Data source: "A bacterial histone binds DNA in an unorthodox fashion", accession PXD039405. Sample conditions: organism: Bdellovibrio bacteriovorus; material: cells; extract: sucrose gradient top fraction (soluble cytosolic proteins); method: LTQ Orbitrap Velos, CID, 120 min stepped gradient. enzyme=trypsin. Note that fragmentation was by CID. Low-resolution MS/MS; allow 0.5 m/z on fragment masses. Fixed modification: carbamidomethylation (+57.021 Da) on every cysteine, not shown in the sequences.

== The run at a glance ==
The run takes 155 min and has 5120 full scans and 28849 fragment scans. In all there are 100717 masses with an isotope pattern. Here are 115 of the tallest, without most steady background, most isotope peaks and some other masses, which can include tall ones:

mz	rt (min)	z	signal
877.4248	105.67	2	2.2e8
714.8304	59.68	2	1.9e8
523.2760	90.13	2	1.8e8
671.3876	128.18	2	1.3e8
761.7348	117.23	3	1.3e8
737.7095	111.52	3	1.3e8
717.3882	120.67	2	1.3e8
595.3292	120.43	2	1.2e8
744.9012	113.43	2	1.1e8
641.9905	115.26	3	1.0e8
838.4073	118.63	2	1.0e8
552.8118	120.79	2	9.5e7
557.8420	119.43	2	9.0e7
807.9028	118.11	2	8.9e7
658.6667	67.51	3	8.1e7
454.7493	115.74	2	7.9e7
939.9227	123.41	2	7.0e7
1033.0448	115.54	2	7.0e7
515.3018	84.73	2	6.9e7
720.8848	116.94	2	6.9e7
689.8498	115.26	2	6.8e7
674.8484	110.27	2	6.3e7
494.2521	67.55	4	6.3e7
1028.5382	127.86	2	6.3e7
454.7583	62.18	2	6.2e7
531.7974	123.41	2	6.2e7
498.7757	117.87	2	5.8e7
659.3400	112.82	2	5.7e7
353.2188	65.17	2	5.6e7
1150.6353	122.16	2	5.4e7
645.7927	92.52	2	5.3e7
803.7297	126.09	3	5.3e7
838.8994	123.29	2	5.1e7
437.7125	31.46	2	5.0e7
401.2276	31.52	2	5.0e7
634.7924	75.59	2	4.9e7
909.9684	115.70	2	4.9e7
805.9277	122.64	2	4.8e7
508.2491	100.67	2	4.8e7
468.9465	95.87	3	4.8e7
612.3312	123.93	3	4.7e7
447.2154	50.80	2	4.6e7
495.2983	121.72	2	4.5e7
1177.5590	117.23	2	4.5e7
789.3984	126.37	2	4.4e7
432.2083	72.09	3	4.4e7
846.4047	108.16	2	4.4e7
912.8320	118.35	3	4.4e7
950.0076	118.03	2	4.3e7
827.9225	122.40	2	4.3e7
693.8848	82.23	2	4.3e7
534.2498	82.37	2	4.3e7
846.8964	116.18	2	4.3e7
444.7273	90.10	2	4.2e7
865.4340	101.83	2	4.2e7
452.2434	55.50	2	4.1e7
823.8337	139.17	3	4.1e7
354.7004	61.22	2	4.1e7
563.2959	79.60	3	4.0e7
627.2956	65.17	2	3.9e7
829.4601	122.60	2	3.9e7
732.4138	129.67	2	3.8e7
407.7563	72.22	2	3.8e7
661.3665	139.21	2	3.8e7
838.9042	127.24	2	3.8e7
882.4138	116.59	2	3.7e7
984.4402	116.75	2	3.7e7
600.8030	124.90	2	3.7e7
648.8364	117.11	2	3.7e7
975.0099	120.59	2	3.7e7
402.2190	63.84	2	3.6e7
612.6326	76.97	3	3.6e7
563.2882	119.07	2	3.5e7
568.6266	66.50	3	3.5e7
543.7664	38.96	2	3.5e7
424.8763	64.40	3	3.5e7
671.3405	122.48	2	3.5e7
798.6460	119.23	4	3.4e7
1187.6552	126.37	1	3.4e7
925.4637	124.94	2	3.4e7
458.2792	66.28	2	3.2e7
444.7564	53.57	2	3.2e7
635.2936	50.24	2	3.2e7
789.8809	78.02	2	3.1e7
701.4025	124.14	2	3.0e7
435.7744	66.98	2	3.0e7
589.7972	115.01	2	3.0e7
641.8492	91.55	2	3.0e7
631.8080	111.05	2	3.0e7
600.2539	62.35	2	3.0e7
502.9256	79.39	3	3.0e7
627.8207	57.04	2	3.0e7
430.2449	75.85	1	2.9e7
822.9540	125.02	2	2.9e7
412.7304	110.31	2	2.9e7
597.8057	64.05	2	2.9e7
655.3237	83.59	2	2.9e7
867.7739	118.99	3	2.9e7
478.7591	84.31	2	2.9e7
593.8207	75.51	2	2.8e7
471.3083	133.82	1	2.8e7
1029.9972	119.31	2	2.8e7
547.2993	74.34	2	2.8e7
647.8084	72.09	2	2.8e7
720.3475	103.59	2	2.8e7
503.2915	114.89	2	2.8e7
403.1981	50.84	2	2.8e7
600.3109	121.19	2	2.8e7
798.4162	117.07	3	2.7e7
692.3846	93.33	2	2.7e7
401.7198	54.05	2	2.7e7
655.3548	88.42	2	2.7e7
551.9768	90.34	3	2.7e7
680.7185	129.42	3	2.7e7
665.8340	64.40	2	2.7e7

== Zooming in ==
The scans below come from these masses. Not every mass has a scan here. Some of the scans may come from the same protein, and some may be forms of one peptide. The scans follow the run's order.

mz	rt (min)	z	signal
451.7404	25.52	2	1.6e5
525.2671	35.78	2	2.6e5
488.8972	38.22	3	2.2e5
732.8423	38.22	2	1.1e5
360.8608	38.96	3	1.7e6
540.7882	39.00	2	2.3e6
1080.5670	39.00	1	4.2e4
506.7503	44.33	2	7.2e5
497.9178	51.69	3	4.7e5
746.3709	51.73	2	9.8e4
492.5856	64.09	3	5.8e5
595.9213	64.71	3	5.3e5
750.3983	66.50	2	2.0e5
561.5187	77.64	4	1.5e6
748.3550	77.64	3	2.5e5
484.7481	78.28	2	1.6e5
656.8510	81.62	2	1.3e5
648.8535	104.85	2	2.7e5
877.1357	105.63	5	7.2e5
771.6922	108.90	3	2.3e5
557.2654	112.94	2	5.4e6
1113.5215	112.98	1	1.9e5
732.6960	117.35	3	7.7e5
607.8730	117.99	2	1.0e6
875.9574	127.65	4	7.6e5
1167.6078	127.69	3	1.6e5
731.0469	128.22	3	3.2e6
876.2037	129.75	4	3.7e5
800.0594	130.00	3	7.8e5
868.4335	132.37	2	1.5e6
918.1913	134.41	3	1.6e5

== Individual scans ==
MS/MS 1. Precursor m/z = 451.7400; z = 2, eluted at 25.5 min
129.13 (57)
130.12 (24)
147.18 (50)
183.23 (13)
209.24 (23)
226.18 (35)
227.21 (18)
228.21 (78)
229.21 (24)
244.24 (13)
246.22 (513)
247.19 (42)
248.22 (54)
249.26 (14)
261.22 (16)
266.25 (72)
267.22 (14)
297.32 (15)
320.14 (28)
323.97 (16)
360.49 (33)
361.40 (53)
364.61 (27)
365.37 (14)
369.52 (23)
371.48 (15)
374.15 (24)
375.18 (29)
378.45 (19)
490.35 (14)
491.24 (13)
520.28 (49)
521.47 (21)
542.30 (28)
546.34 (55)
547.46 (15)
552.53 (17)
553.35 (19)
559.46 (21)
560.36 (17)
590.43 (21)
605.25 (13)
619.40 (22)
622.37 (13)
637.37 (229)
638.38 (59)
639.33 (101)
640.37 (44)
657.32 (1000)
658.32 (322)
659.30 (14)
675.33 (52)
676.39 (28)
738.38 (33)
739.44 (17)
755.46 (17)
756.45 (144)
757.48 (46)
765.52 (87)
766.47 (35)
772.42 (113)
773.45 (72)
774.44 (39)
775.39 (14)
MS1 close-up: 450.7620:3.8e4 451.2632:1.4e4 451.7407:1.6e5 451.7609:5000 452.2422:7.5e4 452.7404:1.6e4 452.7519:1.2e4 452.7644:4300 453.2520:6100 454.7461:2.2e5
Best candidate: HKFEDVK
Chance of being right: 99%
Fragment matches: {"129.13": "y(1)-H2O", "147.18": "y(1)", "228.21": "y(2)-H2O", "246.22": "y(2)", "248.22": "b(2)-H2O", "266.25": "b(2)", "361.40": "y(3)", "542.30": "b(4)", "619.40": "y(5)-H2O", "637.37": "y(5)", "638.38": "y(5) isotope", "639.33": "b(5)-H2O", "657.32": "b(5)", "658.32": "b(5) isotope", "738.38": "b(6)-H2O", "756.45": "b(6)", "757.48": "b(6) isotope", "765.52": "y(6)", "766.47": "y(6) isotope"}

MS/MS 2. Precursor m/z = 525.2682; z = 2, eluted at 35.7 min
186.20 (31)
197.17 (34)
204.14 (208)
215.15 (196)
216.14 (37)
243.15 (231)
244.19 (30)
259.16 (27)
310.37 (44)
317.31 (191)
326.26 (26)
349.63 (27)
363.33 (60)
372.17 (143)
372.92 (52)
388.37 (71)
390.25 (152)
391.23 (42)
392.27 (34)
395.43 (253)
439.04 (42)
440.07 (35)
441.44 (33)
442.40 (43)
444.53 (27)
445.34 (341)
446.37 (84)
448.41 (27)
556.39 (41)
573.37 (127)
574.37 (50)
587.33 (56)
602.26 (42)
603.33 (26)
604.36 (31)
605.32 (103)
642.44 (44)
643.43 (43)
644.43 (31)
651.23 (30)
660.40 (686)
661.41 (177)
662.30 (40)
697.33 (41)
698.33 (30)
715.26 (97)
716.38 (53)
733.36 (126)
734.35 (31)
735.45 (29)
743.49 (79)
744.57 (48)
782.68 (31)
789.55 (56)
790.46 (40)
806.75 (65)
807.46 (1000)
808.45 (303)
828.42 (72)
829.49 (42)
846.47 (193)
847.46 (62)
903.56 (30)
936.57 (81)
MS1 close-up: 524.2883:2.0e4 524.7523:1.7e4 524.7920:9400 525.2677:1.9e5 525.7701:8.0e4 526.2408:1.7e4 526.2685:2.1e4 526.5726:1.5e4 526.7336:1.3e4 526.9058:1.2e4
Best candidate: LEM[Oxidation]SQGAIGK
Chance of being right: 99%
Fragment matches: {"186.20": "y(2)-H2O", "204.14": "y(2)", "215.15": "a(2)", "243.15": "b(2)", "317.31": "y(3)", "372.17": "b(3)-H2O", "388.37": "y(4)", "390.25": "b(3)", "391.23": "b(3) isotope", "395.43": "y(8)-H2O 2+", "445.34": "y(5)", "446.37": "y(5) isotope", "556.39": "y(6)-NH3", "573.37": "y(6)", "574.37": "y(6) isotope", "587.33": "b(5)-H2O", "605.32": "b(5)", "642.44": "y(7)-H2O", "660.40": "y(7)", "661.41": "y(7) isotope", "733.36": "b(7)", "734.35": "b(7) isotope", "789.55": "y(8)-H2O", "807.46": "y(8)", "808.45": "y(8) isotope", "828.42": "b(8)-H2O", "846.47": "b(8)", "847.46": "b(8) isotope", "903.56": "b(9)", "936.57": "y(9)"}

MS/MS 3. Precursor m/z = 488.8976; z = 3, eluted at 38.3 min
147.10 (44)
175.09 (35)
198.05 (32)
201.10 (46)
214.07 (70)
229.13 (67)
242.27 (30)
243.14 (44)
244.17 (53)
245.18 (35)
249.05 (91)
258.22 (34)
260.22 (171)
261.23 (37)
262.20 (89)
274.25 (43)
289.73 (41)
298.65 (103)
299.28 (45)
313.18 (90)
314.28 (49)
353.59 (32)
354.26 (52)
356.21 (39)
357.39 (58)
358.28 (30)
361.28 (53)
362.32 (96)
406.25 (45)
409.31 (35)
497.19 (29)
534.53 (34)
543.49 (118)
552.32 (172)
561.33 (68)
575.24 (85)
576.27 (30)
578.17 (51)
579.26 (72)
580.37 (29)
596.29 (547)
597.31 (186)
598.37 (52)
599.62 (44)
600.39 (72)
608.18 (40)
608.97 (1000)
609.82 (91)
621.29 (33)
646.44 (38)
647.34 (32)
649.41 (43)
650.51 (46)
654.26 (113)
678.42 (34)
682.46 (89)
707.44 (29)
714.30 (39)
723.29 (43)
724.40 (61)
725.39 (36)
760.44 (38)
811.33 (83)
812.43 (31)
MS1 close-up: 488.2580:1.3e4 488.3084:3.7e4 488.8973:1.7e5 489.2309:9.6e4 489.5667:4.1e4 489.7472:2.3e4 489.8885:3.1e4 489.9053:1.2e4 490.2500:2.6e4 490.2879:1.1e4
Best candidate: TM[Oxidation]IEYSQPNTHK
Chance of being right: 99%
Fragment matches: {"147.10": "y(1)", "249.05": "b(2)", "298.65": "y(5) 2+", "362.32": "b(6)-H2O 2+ or b(3)", "552.32": "y(9) 2+", "579.26": "y(5)-NH3", "580.37": "y(5)-NH3 isotope", "596.29": "y(5)", "597.31": "y(5) isotope", "608.97": "y(10) 2+", "654.26": "b(5)", "682.46": "y(11) 2+", "723.29": "b(6)-H2O", "724.40": "y(6)", "725.39": "y(6) isotope", "811.33": "y(7)", "812.43": "y(7) isotope"}

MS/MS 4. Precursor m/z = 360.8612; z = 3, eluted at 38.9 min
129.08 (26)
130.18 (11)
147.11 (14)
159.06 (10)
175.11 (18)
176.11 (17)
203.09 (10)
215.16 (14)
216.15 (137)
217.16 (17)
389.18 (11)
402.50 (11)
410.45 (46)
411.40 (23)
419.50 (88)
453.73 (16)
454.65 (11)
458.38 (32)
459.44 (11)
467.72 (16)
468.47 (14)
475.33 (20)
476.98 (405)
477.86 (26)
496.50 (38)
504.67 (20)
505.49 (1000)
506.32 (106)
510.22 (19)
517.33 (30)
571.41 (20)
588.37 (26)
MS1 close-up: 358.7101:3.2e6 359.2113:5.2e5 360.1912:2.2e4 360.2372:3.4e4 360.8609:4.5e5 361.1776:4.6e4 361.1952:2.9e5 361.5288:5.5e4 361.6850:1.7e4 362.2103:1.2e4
Best candidate: AGDEHITPIK
Chance of being right: 99%
Fragment matches: {"216.15": "a(3)", "410.45": "y(7)-H2O 2+", "419.50": "y(7) 2+", "458.38": "y(4)", "459.44": "y(4) isotope", "476.98": "y(8) 2+", "496.50": "y(9)-H2O 2+", "505.49": "y(9) 2+", "571.41": "y(5)"}

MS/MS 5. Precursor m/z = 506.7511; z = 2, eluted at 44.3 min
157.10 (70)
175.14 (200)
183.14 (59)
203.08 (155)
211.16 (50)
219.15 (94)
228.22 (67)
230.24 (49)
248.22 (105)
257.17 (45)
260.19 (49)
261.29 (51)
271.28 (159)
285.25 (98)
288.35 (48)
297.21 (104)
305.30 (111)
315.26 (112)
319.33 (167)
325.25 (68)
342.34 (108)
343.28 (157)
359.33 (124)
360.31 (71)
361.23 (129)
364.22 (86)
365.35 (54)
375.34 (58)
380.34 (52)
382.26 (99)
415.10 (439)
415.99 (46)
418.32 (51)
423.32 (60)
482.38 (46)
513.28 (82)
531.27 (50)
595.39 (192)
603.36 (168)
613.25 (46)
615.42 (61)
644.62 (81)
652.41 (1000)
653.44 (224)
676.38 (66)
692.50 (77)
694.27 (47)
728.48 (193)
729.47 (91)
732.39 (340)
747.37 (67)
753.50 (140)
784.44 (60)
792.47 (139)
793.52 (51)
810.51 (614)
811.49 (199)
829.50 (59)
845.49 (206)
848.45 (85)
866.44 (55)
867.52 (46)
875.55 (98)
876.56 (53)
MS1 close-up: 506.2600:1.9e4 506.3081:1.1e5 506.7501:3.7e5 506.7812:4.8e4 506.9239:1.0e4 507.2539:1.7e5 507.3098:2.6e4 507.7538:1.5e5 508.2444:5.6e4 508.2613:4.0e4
Best candidate: SDGTGLYATK
Chance of being right: 99%
Fragment matches: {"175.14": "a(2)", "203.08": "b(2)", "230.24": "y(2)-H2O", "248.22": "y(2)", "260.19": "b(3)", "319.33": "y(3)", "343.28": "b(4)-H2O", "361.23": "b(4)", "418.32": "b(5)", "482.38": "y(4)", "513.28": "b(6)-H2O", "531.27": "b(6)", "595.39": "y(5)", "652.41": "y(6)", "653.44": "y(6) isotope", "676.38": "b(7)-H2O", "694.27": "b(7)", "747.37": "b(8)-H2O", "753.50": "y(7)", "792.47": "y(8)-H2O", "810.51": "y(8)", "811.49": "y(8) isotope", "848.45": "b(9)-H2O", "866.44": "b(9)"}

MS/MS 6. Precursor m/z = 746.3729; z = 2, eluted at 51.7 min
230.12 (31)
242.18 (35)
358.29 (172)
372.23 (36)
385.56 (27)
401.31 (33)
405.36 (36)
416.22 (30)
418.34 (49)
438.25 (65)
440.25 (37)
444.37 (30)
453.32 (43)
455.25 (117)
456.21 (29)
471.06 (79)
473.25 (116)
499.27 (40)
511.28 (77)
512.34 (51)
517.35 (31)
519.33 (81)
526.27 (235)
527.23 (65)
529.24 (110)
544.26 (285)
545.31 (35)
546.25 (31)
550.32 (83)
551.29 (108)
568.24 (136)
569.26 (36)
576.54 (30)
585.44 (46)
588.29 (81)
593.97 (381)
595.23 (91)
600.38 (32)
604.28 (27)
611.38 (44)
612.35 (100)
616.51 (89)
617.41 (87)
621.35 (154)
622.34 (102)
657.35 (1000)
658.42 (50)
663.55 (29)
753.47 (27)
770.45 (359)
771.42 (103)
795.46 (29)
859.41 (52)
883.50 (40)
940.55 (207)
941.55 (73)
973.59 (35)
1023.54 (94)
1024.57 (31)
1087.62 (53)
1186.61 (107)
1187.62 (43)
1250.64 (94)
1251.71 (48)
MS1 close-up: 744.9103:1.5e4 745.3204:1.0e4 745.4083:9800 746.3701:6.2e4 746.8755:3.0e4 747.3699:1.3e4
Best candidate: IQYM[Oxidation]GIHNTSVGR
Chance of being right: 99%
Fragment matches: {"242.18": "b(2)", "401.31": "y(4)-NH3", "405.36": "b(3)", "418.34": "y(4)", "519.33": "y(5)", "544.26": "y(10) 2+", "753.47": "y(7)-NH3", "770.45": "y(7)", "771.42": "y(7) isotope", "859.41": "b(7)", "883.50": "y(8)", "940.55": "y(9)", "941.55": "y(9) isotope", "973.59": "b(8)", "1087.62": "y(10)", "1250.64": "y(11)", "1251.71": "y(11) isotope"}

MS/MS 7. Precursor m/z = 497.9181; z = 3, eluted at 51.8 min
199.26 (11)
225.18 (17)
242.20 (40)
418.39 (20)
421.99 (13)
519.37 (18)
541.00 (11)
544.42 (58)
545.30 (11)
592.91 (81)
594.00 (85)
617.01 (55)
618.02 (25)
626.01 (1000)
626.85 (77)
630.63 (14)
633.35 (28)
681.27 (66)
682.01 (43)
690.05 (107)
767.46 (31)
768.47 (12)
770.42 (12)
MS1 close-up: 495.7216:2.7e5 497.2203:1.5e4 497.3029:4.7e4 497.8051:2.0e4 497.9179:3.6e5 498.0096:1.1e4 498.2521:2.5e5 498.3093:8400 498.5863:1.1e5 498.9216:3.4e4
The same neutral mass as scan 6, at another charge and at about the same time. Shared peaks include scan 6's b(2), y(5), y(7) and y(10) 2+.
Best candidate: IQYM[Oxidation]GIHNTSVGR
Chance of being right: 99%
Fragment matches: {"242.20": "b(2)", "519.37": "y(5)", "544.42": "y(10) 2+", "617.01": "y(11)-H2O 2+", "626.01": "y(11) 2+", "633.35": "y(6)", "690.05": "y(12) 2+", "770.42": "y(7)"}

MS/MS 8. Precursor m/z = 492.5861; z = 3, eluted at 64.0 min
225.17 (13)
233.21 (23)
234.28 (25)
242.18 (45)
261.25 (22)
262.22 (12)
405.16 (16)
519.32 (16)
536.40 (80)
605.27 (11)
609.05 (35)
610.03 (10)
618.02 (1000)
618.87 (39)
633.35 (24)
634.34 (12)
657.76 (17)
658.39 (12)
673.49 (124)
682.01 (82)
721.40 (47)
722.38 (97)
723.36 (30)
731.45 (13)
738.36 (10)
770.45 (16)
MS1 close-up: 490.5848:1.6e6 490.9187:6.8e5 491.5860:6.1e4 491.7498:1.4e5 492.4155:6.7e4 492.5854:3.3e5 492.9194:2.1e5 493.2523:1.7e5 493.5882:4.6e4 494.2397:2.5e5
Compared with scan 7, the neutral mass is about 16.00 Da lighter. Shared peaks include that scan's b(2), y(6) and y(7). Shifted by that mass, divided by the ion's charge: scan 7's y(11) 2+ to 618.02, y(12) 2+ to 682.01.
Best candidate: IQYMGIHNTSVGR
Chance of being right: 99%
Fragment matches: {"242.18": "b(2)", "609.05": "y(11)-H2O 2+", "618.02": "y(11) 2+", "633.35": "y(6)", "634.34": "y(6) isotope", "682.01": "y(12) 2+", "770.45": "y(7)"}

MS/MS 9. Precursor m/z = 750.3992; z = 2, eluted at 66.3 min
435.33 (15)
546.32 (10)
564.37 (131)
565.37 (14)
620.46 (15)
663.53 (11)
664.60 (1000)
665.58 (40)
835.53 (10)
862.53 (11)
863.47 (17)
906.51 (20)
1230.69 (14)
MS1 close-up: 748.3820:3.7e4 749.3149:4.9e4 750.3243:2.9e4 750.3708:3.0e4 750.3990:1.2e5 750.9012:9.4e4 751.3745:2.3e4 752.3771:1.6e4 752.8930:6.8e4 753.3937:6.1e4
Best candidate: TAPPQVATAVAAQM[Oxidation]K
Chance of being right: 90%
Fragment matches: {"546.32": "y(5)-H2O", "564.37": "y(5)", "565.37": "y(5) isotope", "664.60": "y(13) 2+", "906.51": "y(9)"}

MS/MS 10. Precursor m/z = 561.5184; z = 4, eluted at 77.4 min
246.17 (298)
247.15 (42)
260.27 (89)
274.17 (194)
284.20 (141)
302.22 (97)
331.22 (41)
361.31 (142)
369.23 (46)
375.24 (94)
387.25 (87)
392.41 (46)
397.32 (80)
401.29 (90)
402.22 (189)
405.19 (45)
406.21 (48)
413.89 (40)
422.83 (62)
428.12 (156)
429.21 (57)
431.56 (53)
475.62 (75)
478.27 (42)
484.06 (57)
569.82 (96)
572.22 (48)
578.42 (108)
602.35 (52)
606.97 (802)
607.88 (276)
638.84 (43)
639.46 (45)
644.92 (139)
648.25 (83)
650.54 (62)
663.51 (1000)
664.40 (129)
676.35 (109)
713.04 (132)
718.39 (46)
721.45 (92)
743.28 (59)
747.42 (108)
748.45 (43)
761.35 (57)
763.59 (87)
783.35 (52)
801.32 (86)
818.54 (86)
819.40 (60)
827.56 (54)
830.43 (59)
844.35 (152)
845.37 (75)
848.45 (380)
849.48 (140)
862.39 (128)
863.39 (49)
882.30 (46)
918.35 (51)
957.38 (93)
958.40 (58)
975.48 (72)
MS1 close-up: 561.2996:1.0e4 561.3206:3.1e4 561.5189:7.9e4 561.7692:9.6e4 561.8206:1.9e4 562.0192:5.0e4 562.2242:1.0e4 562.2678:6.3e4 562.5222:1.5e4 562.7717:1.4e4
Best candidate: EFQNAGATVIGCSVDSVHSHK
Chance of being right: 90%
Fragment matches: {"284.20": "y(2)", "387.25": "b(3)-H2O", "572.22": "b(5)-H2O", "578.42": "y(10) 2+", "606.97": "y(11) 2+", "663.51": "y(12) 2+", "676.35": "y(6)-H2O", "713.04": "y(13) 2+", "718.39": "b(7)", "763.59": "y(14) 2+", "801.32": "b(8)-H2O", "827.56": "y(16) 2+", "918.35": "b(9)"}

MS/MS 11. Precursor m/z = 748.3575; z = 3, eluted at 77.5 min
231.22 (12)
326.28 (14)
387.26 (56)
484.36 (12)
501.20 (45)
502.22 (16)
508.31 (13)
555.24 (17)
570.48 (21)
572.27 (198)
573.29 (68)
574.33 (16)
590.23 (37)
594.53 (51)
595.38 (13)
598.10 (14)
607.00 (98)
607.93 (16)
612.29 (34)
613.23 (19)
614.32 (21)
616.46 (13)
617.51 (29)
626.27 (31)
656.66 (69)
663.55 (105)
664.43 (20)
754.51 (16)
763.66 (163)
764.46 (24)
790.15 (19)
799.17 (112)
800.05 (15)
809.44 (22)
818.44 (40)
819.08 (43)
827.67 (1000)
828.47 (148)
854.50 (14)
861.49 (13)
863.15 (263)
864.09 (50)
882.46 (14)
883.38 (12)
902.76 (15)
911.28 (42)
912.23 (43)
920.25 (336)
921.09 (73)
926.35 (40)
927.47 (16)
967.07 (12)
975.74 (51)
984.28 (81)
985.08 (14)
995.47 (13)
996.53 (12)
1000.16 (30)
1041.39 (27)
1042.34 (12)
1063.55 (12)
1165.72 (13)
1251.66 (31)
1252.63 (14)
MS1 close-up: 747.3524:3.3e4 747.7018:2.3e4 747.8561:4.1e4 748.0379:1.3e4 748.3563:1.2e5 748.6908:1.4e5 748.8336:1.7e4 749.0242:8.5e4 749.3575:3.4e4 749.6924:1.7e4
The same neutral mass as scan 10, in a different charge state and at about the same time. Shared peaks include scan 10's y(12) 2+, y(14) 2+ and y(16) 2+.
Best candidate: EFQNAGATVIGCSVDSVHSHK
Chance of being right: 99%
Fragment matches: {"572.27": "b(5)-H2O", "573.29": "b(5)-H2O isotope", "607.00": "y(5) or y(11) 2+", "663.55": "y(12) 2+", "763.66": "y(14) 2+", "799.17": "y(15) 2+", "819.08": "b(8)", "827.67": "y(16) 2+", "863.15": "y(17) 2+", "920.25": "y(18) 2+", "984.28": "y(19) 2+"}

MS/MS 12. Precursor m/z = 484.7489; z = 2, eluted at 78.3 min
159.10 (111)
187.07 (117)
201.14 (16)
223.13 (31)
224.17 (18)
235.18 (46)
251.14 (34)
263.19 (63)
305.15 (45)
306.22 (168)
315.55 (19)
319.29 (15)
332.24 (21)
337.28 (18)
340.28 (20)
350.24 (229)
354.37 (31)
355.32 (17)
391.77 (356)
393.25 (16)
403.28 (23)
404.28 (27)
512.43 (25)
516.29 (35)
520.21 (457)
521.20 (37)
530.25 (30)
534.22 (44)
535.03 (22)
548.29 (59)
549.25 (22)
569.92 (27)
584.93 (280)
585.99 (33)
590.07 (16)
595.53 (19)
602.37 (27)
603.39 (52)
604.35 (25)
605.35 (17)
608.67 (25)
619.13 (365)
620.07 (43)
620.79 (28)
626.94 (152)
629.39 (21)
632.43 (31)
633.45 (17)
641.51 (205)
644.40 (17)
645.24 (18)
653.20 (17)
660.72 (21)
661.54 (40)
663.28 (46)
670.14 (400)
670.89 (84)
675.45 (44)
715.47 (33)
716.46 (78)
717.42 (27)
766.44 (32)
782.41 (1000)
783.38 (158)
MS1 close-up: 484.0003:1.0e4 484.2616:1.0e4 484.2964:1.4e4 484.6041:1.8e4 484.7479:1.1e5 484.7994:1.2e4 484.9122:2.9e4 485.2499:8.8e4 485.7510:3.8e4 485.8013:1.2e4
Best candidate: SVYVVDMR
Chance of being right: 99%
Fragment matches: {"159.10": "a(2)", "187.07": "b(2)", "306.22": "y(2)", "350.24": "b(3)", "391.77": "y(6) 2+", "520.21": "y(4)", "521.20": "y(4) isotope", "530.25": "b(5)-H2O", "548.29": "b(5)", "549.25": "b(5) isotope", "602.37": "y(5)-NH3", "619.13": "y(5)", "620.07": "y(5) isotope", "663.28": "b(6)", "782.41": "y(6)", "783.38": "y(6) isotope"}

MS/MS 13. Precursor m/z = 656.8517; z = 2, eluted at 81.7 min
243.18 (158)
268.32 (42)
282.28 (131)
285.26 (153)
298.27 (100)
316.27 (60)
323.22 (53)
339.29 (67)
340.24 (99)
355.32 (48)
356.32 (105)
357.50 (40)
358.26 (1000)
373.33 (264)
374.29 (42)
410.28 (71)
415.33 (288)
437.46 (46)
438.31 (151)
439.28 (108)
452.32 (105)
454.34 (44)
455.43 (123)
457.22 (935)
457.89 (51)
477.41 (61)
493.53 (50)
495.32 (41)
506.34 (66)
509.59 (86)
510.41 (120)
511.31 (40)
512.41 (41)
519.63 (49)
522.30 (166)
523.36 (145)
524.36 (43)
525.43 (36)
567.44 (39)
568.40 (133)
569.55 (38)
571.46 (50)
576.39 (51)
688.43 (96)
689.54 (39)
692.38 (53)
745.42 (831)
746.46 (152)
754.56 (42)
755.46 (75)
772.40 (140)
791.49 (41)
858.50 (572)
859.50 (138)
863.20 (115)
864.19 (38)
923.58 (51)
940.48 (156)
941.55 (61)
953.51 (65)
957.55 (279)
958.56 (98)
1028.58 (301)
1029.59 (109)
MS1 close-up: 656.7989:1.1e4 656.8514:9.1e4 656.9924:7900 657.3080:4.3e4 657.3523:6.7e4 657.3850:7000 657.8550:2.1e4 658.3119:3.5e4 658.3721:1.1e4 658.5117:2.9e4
Best candidate: NGLAVLGM[Oxidation]PAPEK
Chance of being right: 99%
Fragment matches: {"268.32": "b(3)-NH3", "285.26": "b(3)", "339.29": "b(4)-NH3", "355.32": "y(3)-H2O", "356.32": "b(4)", "373.33": "y(3)", "374.29": "y(3) isotope", "438.31": "b(5)-NH3", "455.43": "b(5)", "568.40": "b(6)", "569.55": "b(6) isotope", "571.46": "y(11) 2+", "688.43": "y(6)", "689.54": "y(6) isotope", "745.42": "y(7)", "746.46": "y(7) isotope", "754.56": "b(8)-H2O", "755.46": "b(8)-NH3", "772.40": "b(8)", "858.50": "y(8)", "859.50": "y(8) isotope", "923.58": "b(10)-NH3", "940.48": "b(10)", "941.55": "b(10) isotope", "957.55": "y(9)", "958.56": "y(9) isotope", "1028.58": "y(10)", "1029.59": "y(10) isotope"}

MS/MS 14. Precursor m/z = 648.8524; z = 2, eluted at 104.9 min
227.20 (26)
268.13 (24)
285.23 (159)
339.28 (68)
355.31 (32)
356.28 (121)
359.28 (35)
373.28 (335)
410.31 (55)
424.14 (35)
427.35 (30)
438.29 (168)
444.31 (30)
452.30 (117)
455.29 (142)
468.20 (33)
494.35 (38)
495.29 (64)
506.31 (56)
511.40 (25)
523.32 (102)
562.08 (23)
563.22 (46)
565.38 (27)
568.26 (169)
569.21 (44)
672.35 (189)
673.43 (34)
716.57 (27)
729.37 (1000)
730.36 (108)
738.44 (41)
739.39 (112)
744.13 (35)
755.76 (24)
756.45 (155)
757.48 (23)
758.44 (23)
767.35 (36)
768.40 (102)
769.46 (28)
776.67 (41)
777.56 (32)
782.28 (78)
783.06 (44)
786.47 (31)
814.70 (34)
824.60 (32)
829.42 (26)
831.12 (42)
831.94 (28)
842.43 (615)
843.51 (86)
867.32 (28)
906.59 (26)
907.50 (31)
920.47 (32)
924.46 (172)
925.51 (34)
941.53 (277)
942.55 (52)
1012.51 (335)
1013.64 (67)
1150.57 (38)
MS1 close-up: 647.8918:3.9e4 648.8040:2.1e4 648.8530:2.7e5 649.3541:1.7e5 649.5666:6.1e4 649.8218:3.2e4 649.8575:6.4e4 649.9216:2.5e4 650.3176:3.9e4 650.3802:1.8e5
Compared with scan 13, the neutral mass is about 16.00 Da lighter. Recurring here: that scan's b(3), b(4), b(5), b(6) and y(3). Shifted by that mass: that scan's b(8) to 756.45, y(6) to 672.35, y(7) to 729.37, y(8) to 842.43, y(9) to 941.53.
Best candidate: NGLAVLGMPAPEK
Chance of being right: 99%
Fragment matches: {"268.13": "b(3)-NH3", "285.23": "b(3)", "339.28": "b(4)-NH3", "355.31": "y(3)-H2O", "356.28": "b(4)", "373.28": "y(3)", "438.29": "b(5)-NH3", "444.31": "y(4)", "455.29": "b(5)", "523.32": "y(5)-H2O", "568.26": "b(6)", "569.21": "b(6) isotope", "672.35": "y(6)", "673.43": "y(6) isotope", "729.37": "y(7)", "730.36": "y(7) isotope", "738.44": "b(8)-H2O", "739.39": "b(8)-NH3", "756.45": "b(8)", "757.48": "b(8) isotope", "842.43": "y(8)", "843.51": "y(8) isotope", "906.59": "b(10)-H2O", "907.50": "b(10)-NH3", "924.46": "b(10) or y(9)-NH3", "941.53": "y(9)", "942.55": "y(9) isotope", "1012.51": "y(10)", "1013.64": "y(10) isotope", "1150.57": "b(12)"}

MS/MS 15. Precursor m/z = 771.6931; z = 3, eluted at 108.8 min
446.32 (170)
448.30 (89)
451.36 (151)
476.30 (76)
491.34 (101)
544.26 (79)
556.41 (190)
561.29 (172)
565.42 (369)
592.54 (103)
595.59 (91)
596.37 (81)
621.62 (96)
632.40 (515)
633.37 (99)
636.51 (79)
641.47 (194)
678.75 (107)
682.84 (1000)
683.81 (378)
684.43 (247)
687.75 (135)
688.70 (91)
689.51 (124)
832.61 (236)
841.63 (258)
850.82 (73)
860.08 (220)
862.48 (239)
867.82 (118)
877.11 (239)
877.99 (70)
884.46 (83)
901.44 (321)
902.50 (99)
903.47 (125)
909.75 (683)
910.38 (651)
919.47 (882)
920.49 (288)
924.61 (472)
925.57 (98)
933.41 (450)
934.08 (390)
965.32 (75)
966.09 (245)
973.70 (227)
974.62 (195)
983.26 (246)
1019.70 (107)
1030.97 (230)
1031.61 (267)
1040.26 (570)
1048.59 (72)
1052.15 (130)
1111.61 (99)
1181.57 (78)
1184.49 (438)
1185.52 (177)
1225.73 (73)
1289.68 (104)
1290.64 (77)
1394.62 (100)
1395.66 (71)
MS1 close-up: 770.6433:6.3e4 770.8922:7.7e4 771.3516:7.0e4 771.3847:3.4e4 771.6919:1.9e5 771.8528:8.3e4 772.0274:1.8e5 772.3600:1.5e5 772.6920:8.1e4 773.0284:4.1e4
Best candidate: SFNVFYHECPIGTEADVATR
Chance of being right: 99%
Fragment matches: {"446.32": "y(4)", "448.30": "b(4)", "544.26": "y(5)-NH3", "561.29": "y(5)", "565.42": "y(11) 2+", "632.40": "y(6)", "633.37": "y(6) isotope", "636.51": "y(12)-H2O 2+", "641.47": "b(10) 2+", "832.61": "b(14)-H2O 2+", "841.63": "b(14) 2+", "850.82": "y(15)-H2O 2+", "860.08": "y(15) 2+", "862.48": "y(8)", "877.11": "b(15) 2+", "919.47": "y(9)", "920.49": "y(9) isotope", "924.61": "y(16)-H2O 2+", "933.41": "y(16) 2+", "983.26": "y(17) 2+", "1019.70": "b(18) 2+", "1040.26": "y(18) 2+", "1184.49": "b(9)", "1185.52": "b(9) isotope", "1289.68": "y(12)", "1290.64": "y(12) isotope", "1394.62": "b(11)", "1395.66": "b(11) isotope"}

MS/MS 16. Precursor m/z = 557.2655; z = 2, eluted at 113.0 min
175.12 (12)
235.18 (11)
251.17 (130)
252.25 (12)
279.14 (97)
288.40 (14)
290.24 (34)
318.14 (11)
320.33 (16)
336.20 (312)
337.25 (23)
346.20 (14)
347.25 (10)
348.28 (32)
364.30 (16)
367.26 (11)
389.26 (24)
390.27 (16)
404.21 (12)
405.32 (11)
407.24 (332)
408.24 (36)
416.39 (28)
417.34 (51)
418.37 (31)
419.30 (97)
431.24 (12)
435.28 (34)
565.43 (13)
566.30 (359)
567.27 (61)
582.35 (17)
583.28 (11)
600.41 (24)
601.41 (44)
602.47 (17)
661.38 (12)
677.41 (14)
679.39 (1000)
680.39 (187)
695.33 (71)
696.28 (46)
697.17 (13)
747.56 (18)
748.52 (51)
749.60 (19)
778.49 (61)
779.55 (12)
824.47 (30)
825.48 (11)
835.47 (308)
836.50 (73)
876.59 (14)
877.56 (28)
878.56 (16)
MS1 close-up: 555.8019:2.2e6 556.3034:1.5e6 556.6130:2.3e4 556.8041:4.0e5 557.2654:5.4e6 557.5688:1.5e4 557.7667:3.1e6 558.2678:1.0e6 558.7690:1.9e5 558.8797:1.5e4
Best candidate: DYGVLFEDR
Chance of being right: 99%
Fragment matches: {"251.17": "a(2)", "279.14": "b(2)", "290.24": "y(2)", "336.20": "b(3)", "407.24": "a(4)", "417.34": "b(4)-H2O", "419.30": "y(3)", "435.28": "b(4)", "566.30": "y(4)", "567.27": "y(4) isotope", "679.39": "y(5)", "680.39": "y(5) isotope", "695.33": "b(6)", "778.49": "y(6)", "779.55": "y(6) isotope", "824.47": "b(7)", "825.48": "b(7) isotope", "835.47": "y(7)", "836.50": "y(7) isotope"}

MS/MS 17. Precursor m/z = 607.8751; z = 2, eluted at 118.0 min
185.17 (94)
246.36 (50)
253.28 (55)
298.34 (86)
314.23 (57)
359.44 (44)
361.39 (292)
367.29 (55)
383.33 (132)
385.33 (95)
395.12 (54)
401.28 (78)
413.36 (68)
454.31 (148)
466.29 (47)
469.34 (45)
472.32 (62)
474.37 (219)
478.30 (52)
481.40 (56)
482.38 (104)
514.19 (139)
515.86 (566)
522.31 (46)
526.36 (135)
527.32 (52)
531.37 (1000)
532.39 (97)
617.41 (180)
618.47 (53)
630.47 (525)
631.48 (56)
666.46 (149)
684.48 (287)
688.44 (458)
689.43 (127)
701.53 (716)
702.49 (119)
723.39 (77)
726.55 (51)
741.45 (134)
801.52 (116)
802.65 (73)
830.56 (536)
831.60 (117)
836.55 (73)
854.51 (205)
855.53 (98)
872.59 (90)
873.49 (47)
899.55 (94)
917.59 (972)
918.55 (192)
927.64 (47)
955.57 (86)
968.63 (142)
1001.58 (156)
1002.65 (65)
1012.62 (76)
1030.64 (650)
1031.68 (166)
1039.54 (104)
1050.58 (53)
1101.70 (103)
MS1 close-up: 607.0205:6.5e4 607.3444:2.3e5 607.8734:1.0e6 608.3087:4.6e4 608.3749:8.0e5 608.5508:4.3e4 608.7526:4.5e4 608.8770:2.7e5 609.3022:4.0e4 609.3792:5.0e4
Best candidate: LALSEAVGLTLK
Chance of being right: 99%
Fragment matches: {"185.17": "b(2)", "298.34": "b(3)", "361.39": "y(3)", "367.29": "b(4)-H2O", "385.33": "b(4)", "474.37": "y(4)", "514.19": "b(5)", "515.86": "y(10) 2+", "531.37": "y(5)", "532.39": "y(5) isotope", "630.47": "y(6)", "631.48": "y(6) isotope", "666.46": "b(7)-H2O", "684.48": "b(7)", "701.53": "y(7)", "702.49": "y(7) isotope", "723.39": "b(8)-H2O", "741.45": "b(8)", "830.56": "y(8)", "831.60": "y(8) isotope", "836.55": "b(9)-H2O", "854.51": "b(9)", "855.53": "b(9) isotope", "899.55": "y(9)-H2O", "917.59": "y(9)", "918.55": "y(9) isotope", "927.64": "a(10)", "955.57": "b(10)", "1012.62": "y(10)-H2O", "1030.64": "y(10)", "1031.68": "y(10) isotope", "1050.58": "b(11)-H2O", "1101.70": "y(11)"}

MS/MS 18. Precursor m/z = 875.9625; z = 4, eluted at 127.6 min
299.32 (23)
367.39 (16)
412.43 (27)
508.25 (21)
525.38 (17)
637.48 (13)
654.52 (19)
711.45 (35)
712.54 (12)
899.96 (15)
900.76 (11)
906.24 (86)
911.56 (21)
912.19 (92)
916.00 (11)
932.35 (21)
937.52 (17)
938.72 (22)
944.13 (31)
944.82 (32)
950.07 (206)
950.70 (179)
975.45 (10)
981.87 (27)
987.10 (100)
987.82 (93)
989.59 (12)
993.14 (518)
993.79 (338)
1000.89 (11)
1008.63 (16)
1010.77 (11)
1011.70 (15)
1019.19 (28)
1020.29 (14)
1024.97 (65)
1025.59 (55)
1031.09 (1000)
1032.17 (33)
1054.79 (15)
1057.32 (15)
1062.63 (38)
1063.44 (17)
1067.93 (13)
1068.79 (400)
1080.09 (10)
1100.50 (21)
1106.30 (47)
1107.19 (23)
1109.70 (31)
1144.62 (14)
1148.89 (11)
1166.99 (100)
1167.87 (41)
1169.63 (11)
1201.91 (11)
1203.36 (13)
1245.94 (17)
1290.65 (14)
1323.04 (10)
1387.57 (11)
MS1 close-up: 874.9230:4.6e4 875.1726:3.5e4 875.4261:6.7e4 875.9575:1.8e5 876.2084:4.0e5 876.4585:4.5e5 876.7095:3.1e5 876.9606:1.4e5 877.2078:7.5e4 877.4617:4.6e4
Best candidate: ANLLLEDQNGTPQEDINRQELTAILHQLEGK
Chance of being right: 90%
Fragment matches: {"299.32": "b(3)", "412.43": "b(4)", "711.45": "y(6)", "712.54": "y(6) isotope", "932.35": "y(16) 2+", "950.07": "y(25) 3+", "987.10": "y(26)-H2O 3+", "993.14": "y(26) 3+", "993.79": "b(9)-H2O", "1106.30": "y(29) 3+", "1109.70": "y(10)", "1166.99": "y(20) 2+"}

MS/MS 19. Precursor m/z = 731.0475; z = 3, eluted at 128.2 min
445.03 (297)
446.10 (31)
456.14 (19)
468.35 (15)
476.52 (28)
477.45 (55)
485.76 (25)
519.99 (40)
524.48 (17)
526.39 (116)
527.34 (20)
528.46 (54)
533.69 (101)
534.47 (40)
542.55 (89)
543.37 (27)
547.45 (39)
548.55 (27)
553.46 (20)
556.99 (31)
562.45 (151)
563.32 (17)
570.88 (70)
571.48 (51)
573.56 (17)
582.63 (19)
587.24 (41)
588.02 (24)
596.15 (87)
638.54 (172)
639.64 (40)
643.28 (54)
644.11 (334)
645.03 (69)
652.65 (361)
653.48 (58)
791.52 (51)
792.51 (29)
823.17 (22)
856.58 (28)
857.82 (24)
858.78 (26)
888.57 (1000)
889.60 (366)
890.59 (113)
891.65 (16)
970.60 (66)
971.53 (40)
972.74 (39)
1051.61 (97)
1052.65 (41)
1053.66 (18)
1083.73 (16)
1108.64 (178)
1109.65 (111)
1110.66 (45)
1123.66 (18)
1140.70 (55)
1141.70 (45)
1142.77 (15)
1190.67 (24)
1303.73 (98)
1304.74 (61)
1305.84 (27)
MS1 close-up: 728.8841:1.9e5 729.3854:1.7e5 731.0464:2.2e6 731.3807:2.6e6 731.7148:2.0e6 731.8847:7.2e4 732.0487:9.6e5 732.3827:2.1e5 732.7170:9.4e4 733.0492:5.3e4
Best candidate: WLRDDLGNLGYPLMADLTK
Chance of being right: 99%
Fragment matches: {"445.03": "y(8) 2+", "485.76": "b(8) 2+", "526.39": "y(9) 2+", "533.69": "b(9)-H2O 2+ or b(9)-NH3 2+", "542.55": "b(9) 2+", "547.45": "y(5)", "570.88": "b(10) 2+", "652.65": "b(11) 2+", "791.52": "y(7)", "792.51": "y(7) isotope", "823.17": "b(14) 2+", "856.58": "b(7)", "888.57": "y(8)", "889.60": "y(8) isotope", "970.60": "b(8)", "971.53": "b(8) isotope", "1051.61": "y(9)", "1052.65": "y(9) isotope", "1108.64": "y(10)", "1109.65": "y(10) isotope", "1140.70": "b(10)", "1141.70": "b(10) isotope", "1303.73": "b(11)", "1304.74": "b(11) isotope"}

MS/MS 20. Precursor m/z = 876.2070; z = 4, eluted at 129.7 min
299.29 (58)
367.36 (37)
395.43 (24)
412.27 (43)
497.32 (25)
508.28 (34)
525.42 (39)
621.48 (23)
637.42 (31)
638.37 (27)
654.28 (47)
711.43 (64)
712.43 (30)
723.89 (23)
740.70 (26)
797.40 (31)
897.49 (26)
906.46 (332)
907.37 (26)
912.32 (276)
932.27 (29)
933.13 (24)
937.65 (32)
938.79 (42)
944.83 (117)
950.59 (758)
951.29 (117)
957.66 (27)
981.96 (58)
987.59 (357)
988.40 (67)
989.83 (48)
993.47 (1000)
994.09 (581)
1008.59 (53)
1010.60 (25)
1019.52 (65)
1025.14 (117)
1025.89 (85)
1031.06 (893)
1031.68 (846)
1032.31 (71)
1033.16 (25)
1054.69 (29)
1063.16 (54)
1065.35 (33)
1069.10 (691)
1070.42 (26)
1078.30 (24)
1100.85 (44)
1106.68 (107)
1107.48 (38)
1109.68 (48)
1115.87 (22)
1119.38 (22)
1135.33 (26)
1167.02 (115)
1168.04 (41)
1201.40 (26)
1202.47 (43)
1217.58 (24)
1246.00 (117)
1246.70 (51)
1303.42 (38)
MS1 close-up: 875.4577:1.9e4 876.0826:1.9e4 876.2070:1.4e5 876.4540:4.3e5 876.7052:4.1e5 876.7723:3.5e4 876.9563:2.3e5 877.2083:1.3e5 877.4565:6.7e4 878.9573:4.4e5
Best candidate: ANLLLEDQNGTPQEDIN[Deamidated]RQELTAILHQLEGK
Chance of being right: 30%
Could also be: ANLLLEDQNGTPQEDINRQELTAILHQLEGK picked at isotope +1 (confidence 20%); ANLLLEDQNGTPQEDINRQ[Deamidated]ELTAILHQLEGK (confidence 10%); ANLLLEDQN[Deamidated]GTPQEDINRQELTAILHQLEGK (confidence 5%); something unlisted (confidence 35%)
Fragment matches for the first candidate: {"299.29": "b(3)", "412.27": "b(4)", "525.42": "b(5)", "637.42": "b(6)-NH3", "654.28": "b(6)", "711.43": "y(6)", "712.43": "y(6) isotope", "897.49": "b(8)", "937.65": "y(8)", "950.59": "y(25) 3+", "993.47": "y(26) 3+ or b(9)-H2O", "1008.59": "y(9)", "1025.14": "y(27)-H2O 3+", "1031.06": "y(27) 3+", "1054.69": "y(18) 2+", "1106.68": "y(29) 3+", "1109.68": "y(10)", "1167.02": "y(20) 2+", "1217.58": "y(21) 2+", "1246.00": "y(22) 2+", "1303.42": "y(23) 2+"}

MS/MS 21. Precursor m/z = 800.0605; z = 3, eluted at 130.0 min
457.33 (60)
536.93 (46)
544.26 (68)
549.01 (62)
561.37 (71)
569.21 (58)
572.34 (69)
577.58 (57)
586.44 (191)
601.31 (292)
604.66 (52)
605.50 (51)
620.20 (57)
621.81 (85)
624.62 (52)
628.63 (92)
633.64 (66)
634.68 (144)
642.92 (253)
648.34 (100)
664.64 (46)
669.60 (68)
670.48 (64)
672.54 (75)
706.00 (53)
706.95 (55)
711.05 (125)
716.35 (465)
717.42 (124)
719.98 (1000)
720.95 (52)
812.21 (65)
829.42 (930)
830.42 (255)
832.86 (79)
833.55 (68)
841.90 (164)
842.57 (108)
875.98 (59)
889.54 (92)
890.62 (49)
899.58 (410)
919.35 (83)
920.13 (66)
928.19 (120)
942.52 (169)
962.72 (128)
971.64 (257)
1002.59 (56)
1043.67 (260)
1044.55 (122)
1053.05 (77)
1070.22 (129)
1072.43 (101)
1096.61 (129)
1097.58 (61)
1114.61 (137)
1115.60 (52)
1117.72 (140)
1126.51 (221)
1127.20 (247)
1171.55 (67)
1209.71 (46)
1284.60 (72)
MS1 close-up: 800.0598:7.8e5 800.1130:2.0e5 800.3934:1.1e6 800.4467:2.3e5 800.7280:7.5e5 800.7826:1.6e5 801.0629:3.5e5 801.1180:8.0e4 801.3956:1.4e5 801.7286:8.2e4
Best candidate: FDEQTHGEQVLATILDGSYFK
Chance of being right: 99%
Fragment matches: {"457.33": "y(3)", "536.93": "b(9) 2+", "544.26": "y(4)", "586.44": "b(10) 2+", "601.31": "y(5)", "642.92": "b(11) 2+", "716.35": "y(6)", "717.42": "y(6) isotope", "719.98": "b(13)-H2O 2+", "829.42": "y(7)", "830.42": "y(7) isotope", "841.90": "b(15) 2+", "889.54": "y(16) 2+", "899.58": "b(16) 2+", "928.19": "b(17) 2+", "942.52": "y(8)", "962.72": "b(18)-H2O 2+", "971.64": "b(18) 2+", "1043.67": "y(9)", "1044.55": "y(9) isotope", "1053.05": "b(19) 2+", "1072.43": "b(9)", "1096.61": "y(10)-H2O", "1114.61": "y(10)", "1115.60": "y(10) isotope", "1117.72": "b(20)-H2O 2+ or y(20)-NH3 2+", "1126.51": "b(20) 2+ or y(20) 2+", "1171.55": "b(10)", "1209.71": "y(11)-H2O", "1284.60": "b(11)"}

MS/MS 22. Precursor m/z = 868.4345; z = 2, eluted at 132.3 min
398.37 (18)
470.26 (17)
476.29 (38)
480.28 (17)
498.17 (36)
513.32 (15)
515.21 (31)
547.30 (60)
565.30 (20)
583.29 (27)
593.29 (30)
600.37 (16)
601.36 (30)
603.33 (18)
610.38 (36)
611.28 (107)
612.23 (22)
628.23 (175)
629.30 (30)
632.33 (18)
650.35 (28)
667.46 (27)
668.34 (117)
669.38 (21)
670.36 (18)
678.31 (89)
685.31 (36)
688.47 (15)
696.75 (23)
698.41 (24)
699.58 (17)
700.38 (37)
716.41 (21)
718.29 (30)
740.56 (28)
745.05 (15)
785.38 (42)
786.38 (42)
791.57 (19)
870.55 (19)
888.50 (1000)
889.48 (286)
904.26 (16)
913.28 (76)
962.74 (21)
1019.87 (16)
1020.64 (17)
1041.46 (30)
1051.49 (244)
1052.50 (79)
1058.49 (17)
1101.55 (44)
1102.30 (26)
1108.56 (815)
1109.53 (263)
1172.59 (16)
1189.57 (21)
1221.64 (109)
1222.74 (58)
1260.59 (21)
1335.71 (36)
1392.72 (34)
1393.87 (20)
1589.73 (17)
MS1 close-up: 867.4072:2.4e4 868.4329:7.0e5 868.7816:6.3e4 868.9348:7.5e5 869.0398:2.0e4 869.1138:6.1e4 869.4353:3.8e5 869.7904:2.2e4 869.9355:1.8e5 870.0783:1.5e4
Against scan 19, this peptide measures about 455.27 Da lighter. Shared peaks include scan 19's y(5), y(8), y(9) and y(10). Shifted by that mass: that scan's b(8) to 515.21 (b(5) here), b(10) to 685.31 (b(7) here).
Best candidate: DDLGNLGYPLMADLTK
Chance of being right: 99%
Fragment matches: {"476.29": "y(4)", "498.17": "b(5)-NH3", "515.21": "b(5)", "547.30": "y(5)", "610.38": "b(6)-H2O", "611.28": "b(6)-NH3", "612.23": "b(6)-NH3 isotope", "628.23": "b(6)", "629.30": "b(6) isotope", "668.34": "b(7)-NH3 or y(12) 2+", "678.31": "y(6)", "685.31": "b(7)", "888.50": "y(8)", "889.48": "y(8) isotope", "1041.46": "b(10)-NH3", "1051.49": "y(9)", "1052.50": "y(9) isotope", "1058.49": "b(10)", "1108.56": "y(10)", "1109.53": "y(10) isotope", "1189.57": "b(11)", "1221.64": "y(11)", "1222.74": "y(11) isotope", "1260.59": "b(12)", "1335.71": "y(12)", "1392.72": "y(13)", "1393.87": "y(13) isotope", "1589.73": "b(15)"}

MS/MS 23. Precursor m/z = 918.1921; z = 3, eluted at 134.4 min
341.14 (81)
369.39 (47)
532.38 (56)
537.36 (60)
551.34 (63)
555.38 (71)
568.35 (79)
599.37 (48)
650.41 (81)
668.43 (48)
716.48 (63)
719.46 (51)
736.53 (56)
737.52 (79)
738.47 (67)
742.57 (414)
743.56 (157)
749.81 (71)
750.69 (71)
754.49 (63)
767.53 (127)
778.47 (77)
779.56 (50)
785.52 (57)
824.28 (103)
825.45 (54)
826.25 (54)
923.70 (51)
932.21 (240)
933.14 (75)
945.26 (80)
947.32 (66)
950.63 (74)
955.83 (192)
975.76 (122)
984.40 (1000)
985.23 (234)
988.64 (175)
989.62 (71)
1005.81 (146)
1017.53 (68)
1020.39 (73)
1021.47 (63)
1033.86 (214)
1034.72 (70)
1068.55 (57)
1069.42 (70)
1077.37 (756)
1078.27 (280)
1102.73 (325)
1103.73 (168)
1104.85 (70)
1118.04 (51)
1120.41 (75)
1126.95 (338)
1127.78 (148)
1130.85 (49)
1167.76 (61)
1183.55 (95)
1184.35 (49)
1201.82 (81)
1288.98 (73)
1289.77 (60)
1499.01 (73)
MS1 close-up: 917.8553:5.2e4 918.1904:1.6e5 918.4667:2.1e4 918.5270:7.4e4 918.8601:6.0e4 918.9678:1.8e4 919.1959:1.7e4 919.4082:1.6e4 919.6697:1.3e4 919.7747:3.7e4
Best candidate: no reliable match

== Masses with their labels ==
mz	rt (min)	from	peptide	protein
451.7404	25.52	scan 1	HKFEDVK	argS
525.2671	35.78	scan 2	LEM[Oxidation]SQGAIGK	argS
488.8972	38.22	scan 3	TM[Oxidation]IEYSQPNTHK	argS
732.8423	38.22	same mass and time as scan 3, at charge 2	TM[Oxidation]IEYSQPNTHK	argS
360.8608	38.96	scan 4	AGDEHITPIK	Thioredoxin peroxidase (Q6MHL7)
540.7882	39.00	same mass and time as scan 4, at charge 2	AGDEHITPIK	Thioredoxin peroxidase (Q6MHL7)
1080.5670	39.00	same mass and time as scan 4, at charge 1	AGDEHITPIK	Thioredoxin peroxidase (Q6MHL7)
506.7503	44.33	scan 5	SDGTGLYATK	argS
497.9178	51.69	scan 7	IQYM[Oxidation]GIHNTSVGR	Thioredoxin peroxidase (Q6MHL7)
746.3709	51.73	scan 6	IQYM[Oxidation]GIHNTSVGR	Thioredoxin peroxidase (Q6MHL7)
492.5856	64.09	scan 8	IQYMGIHNTSVGR	Thioredoxin peroxidase (Q6MHL7)
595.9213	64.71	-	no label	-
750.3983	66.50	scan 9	TAPPQVATAVAAQM[Oxidation]K	argS
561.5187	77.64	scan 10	EFQNAGATVIGCSVDSVHSHK	Thioredoxin peroxidase (Q6MHL7)
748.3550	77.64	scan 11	EFQNAGATVIGCSVDSVHSHK	Thioredoxin peroxidase (Q6MHL7)
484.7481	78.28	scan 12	SVYVVDMR	argS
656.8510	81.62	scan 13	NGLAVLGM[Oxidation]PAPEK	argS
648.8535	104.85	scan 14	NGLAVLGMPAPEK	argS
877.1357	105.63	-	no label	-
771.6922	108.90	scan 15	SFNVFYHECPIGTEADVATR	argS
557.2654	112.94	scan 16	DYGVLFEDR	Thioredoxin peroxidase (Q6MHL7)
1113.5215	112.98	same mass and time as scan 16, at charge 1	DYGVLFEDR	Thioredoxin peroxidase (Q6MHL7)
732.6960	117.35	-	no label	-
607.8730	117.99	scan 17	LALSEAVGLTLK	argS
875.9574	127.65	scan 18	ANLLLEDQNGTPQEDINRQELTAILHQLEGK	argS
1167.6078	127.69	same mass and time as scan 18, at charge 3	ANLLLEDQNGTPQEDINRQELTAILHQLEGK	argS
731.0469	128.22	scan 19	WLRDDLGNLGYPLMADLTK	Thioredoxin peroxidase (Q6MHL7)
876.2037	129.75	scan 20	ANLLLEDQNGTPQEDIN[Deamidated]RQELTAILHQLEGK (only a guess)	argS, if the peptide is right
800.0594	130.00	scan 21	FDEQTHGEQVLATILDGSYFK	argS
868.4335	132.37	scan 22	DDLGNLGYPLMADLTK	Thioredoxin peroxidase (Q6MHL7)
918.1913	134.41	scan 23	no label	-

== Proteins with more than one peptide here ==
- Scans 1, 2, 3, 5, 9, 12, 13, 14, 15, 17, 18 and 21: 11 peptides of Arginine--tRNA ligase (argS, Q6MLI2). These scans cover residues 61-75, 90-110, 120-131, 202-232, 288-297, 312-321, 328-334, 338-345, 532-551 and 555-579 of its 580 residues. Scan 20 may belong here too.
- Scans 4, 6, 7, 8, 10, 11, 16, 19 and 22: 6 peptides of Thioredoxin peroxidase (Bd3525, Q6MHL7). These scans cover residues 61-81, 83-101, 106-114, 130-142 and 166-175 of its 175 residues.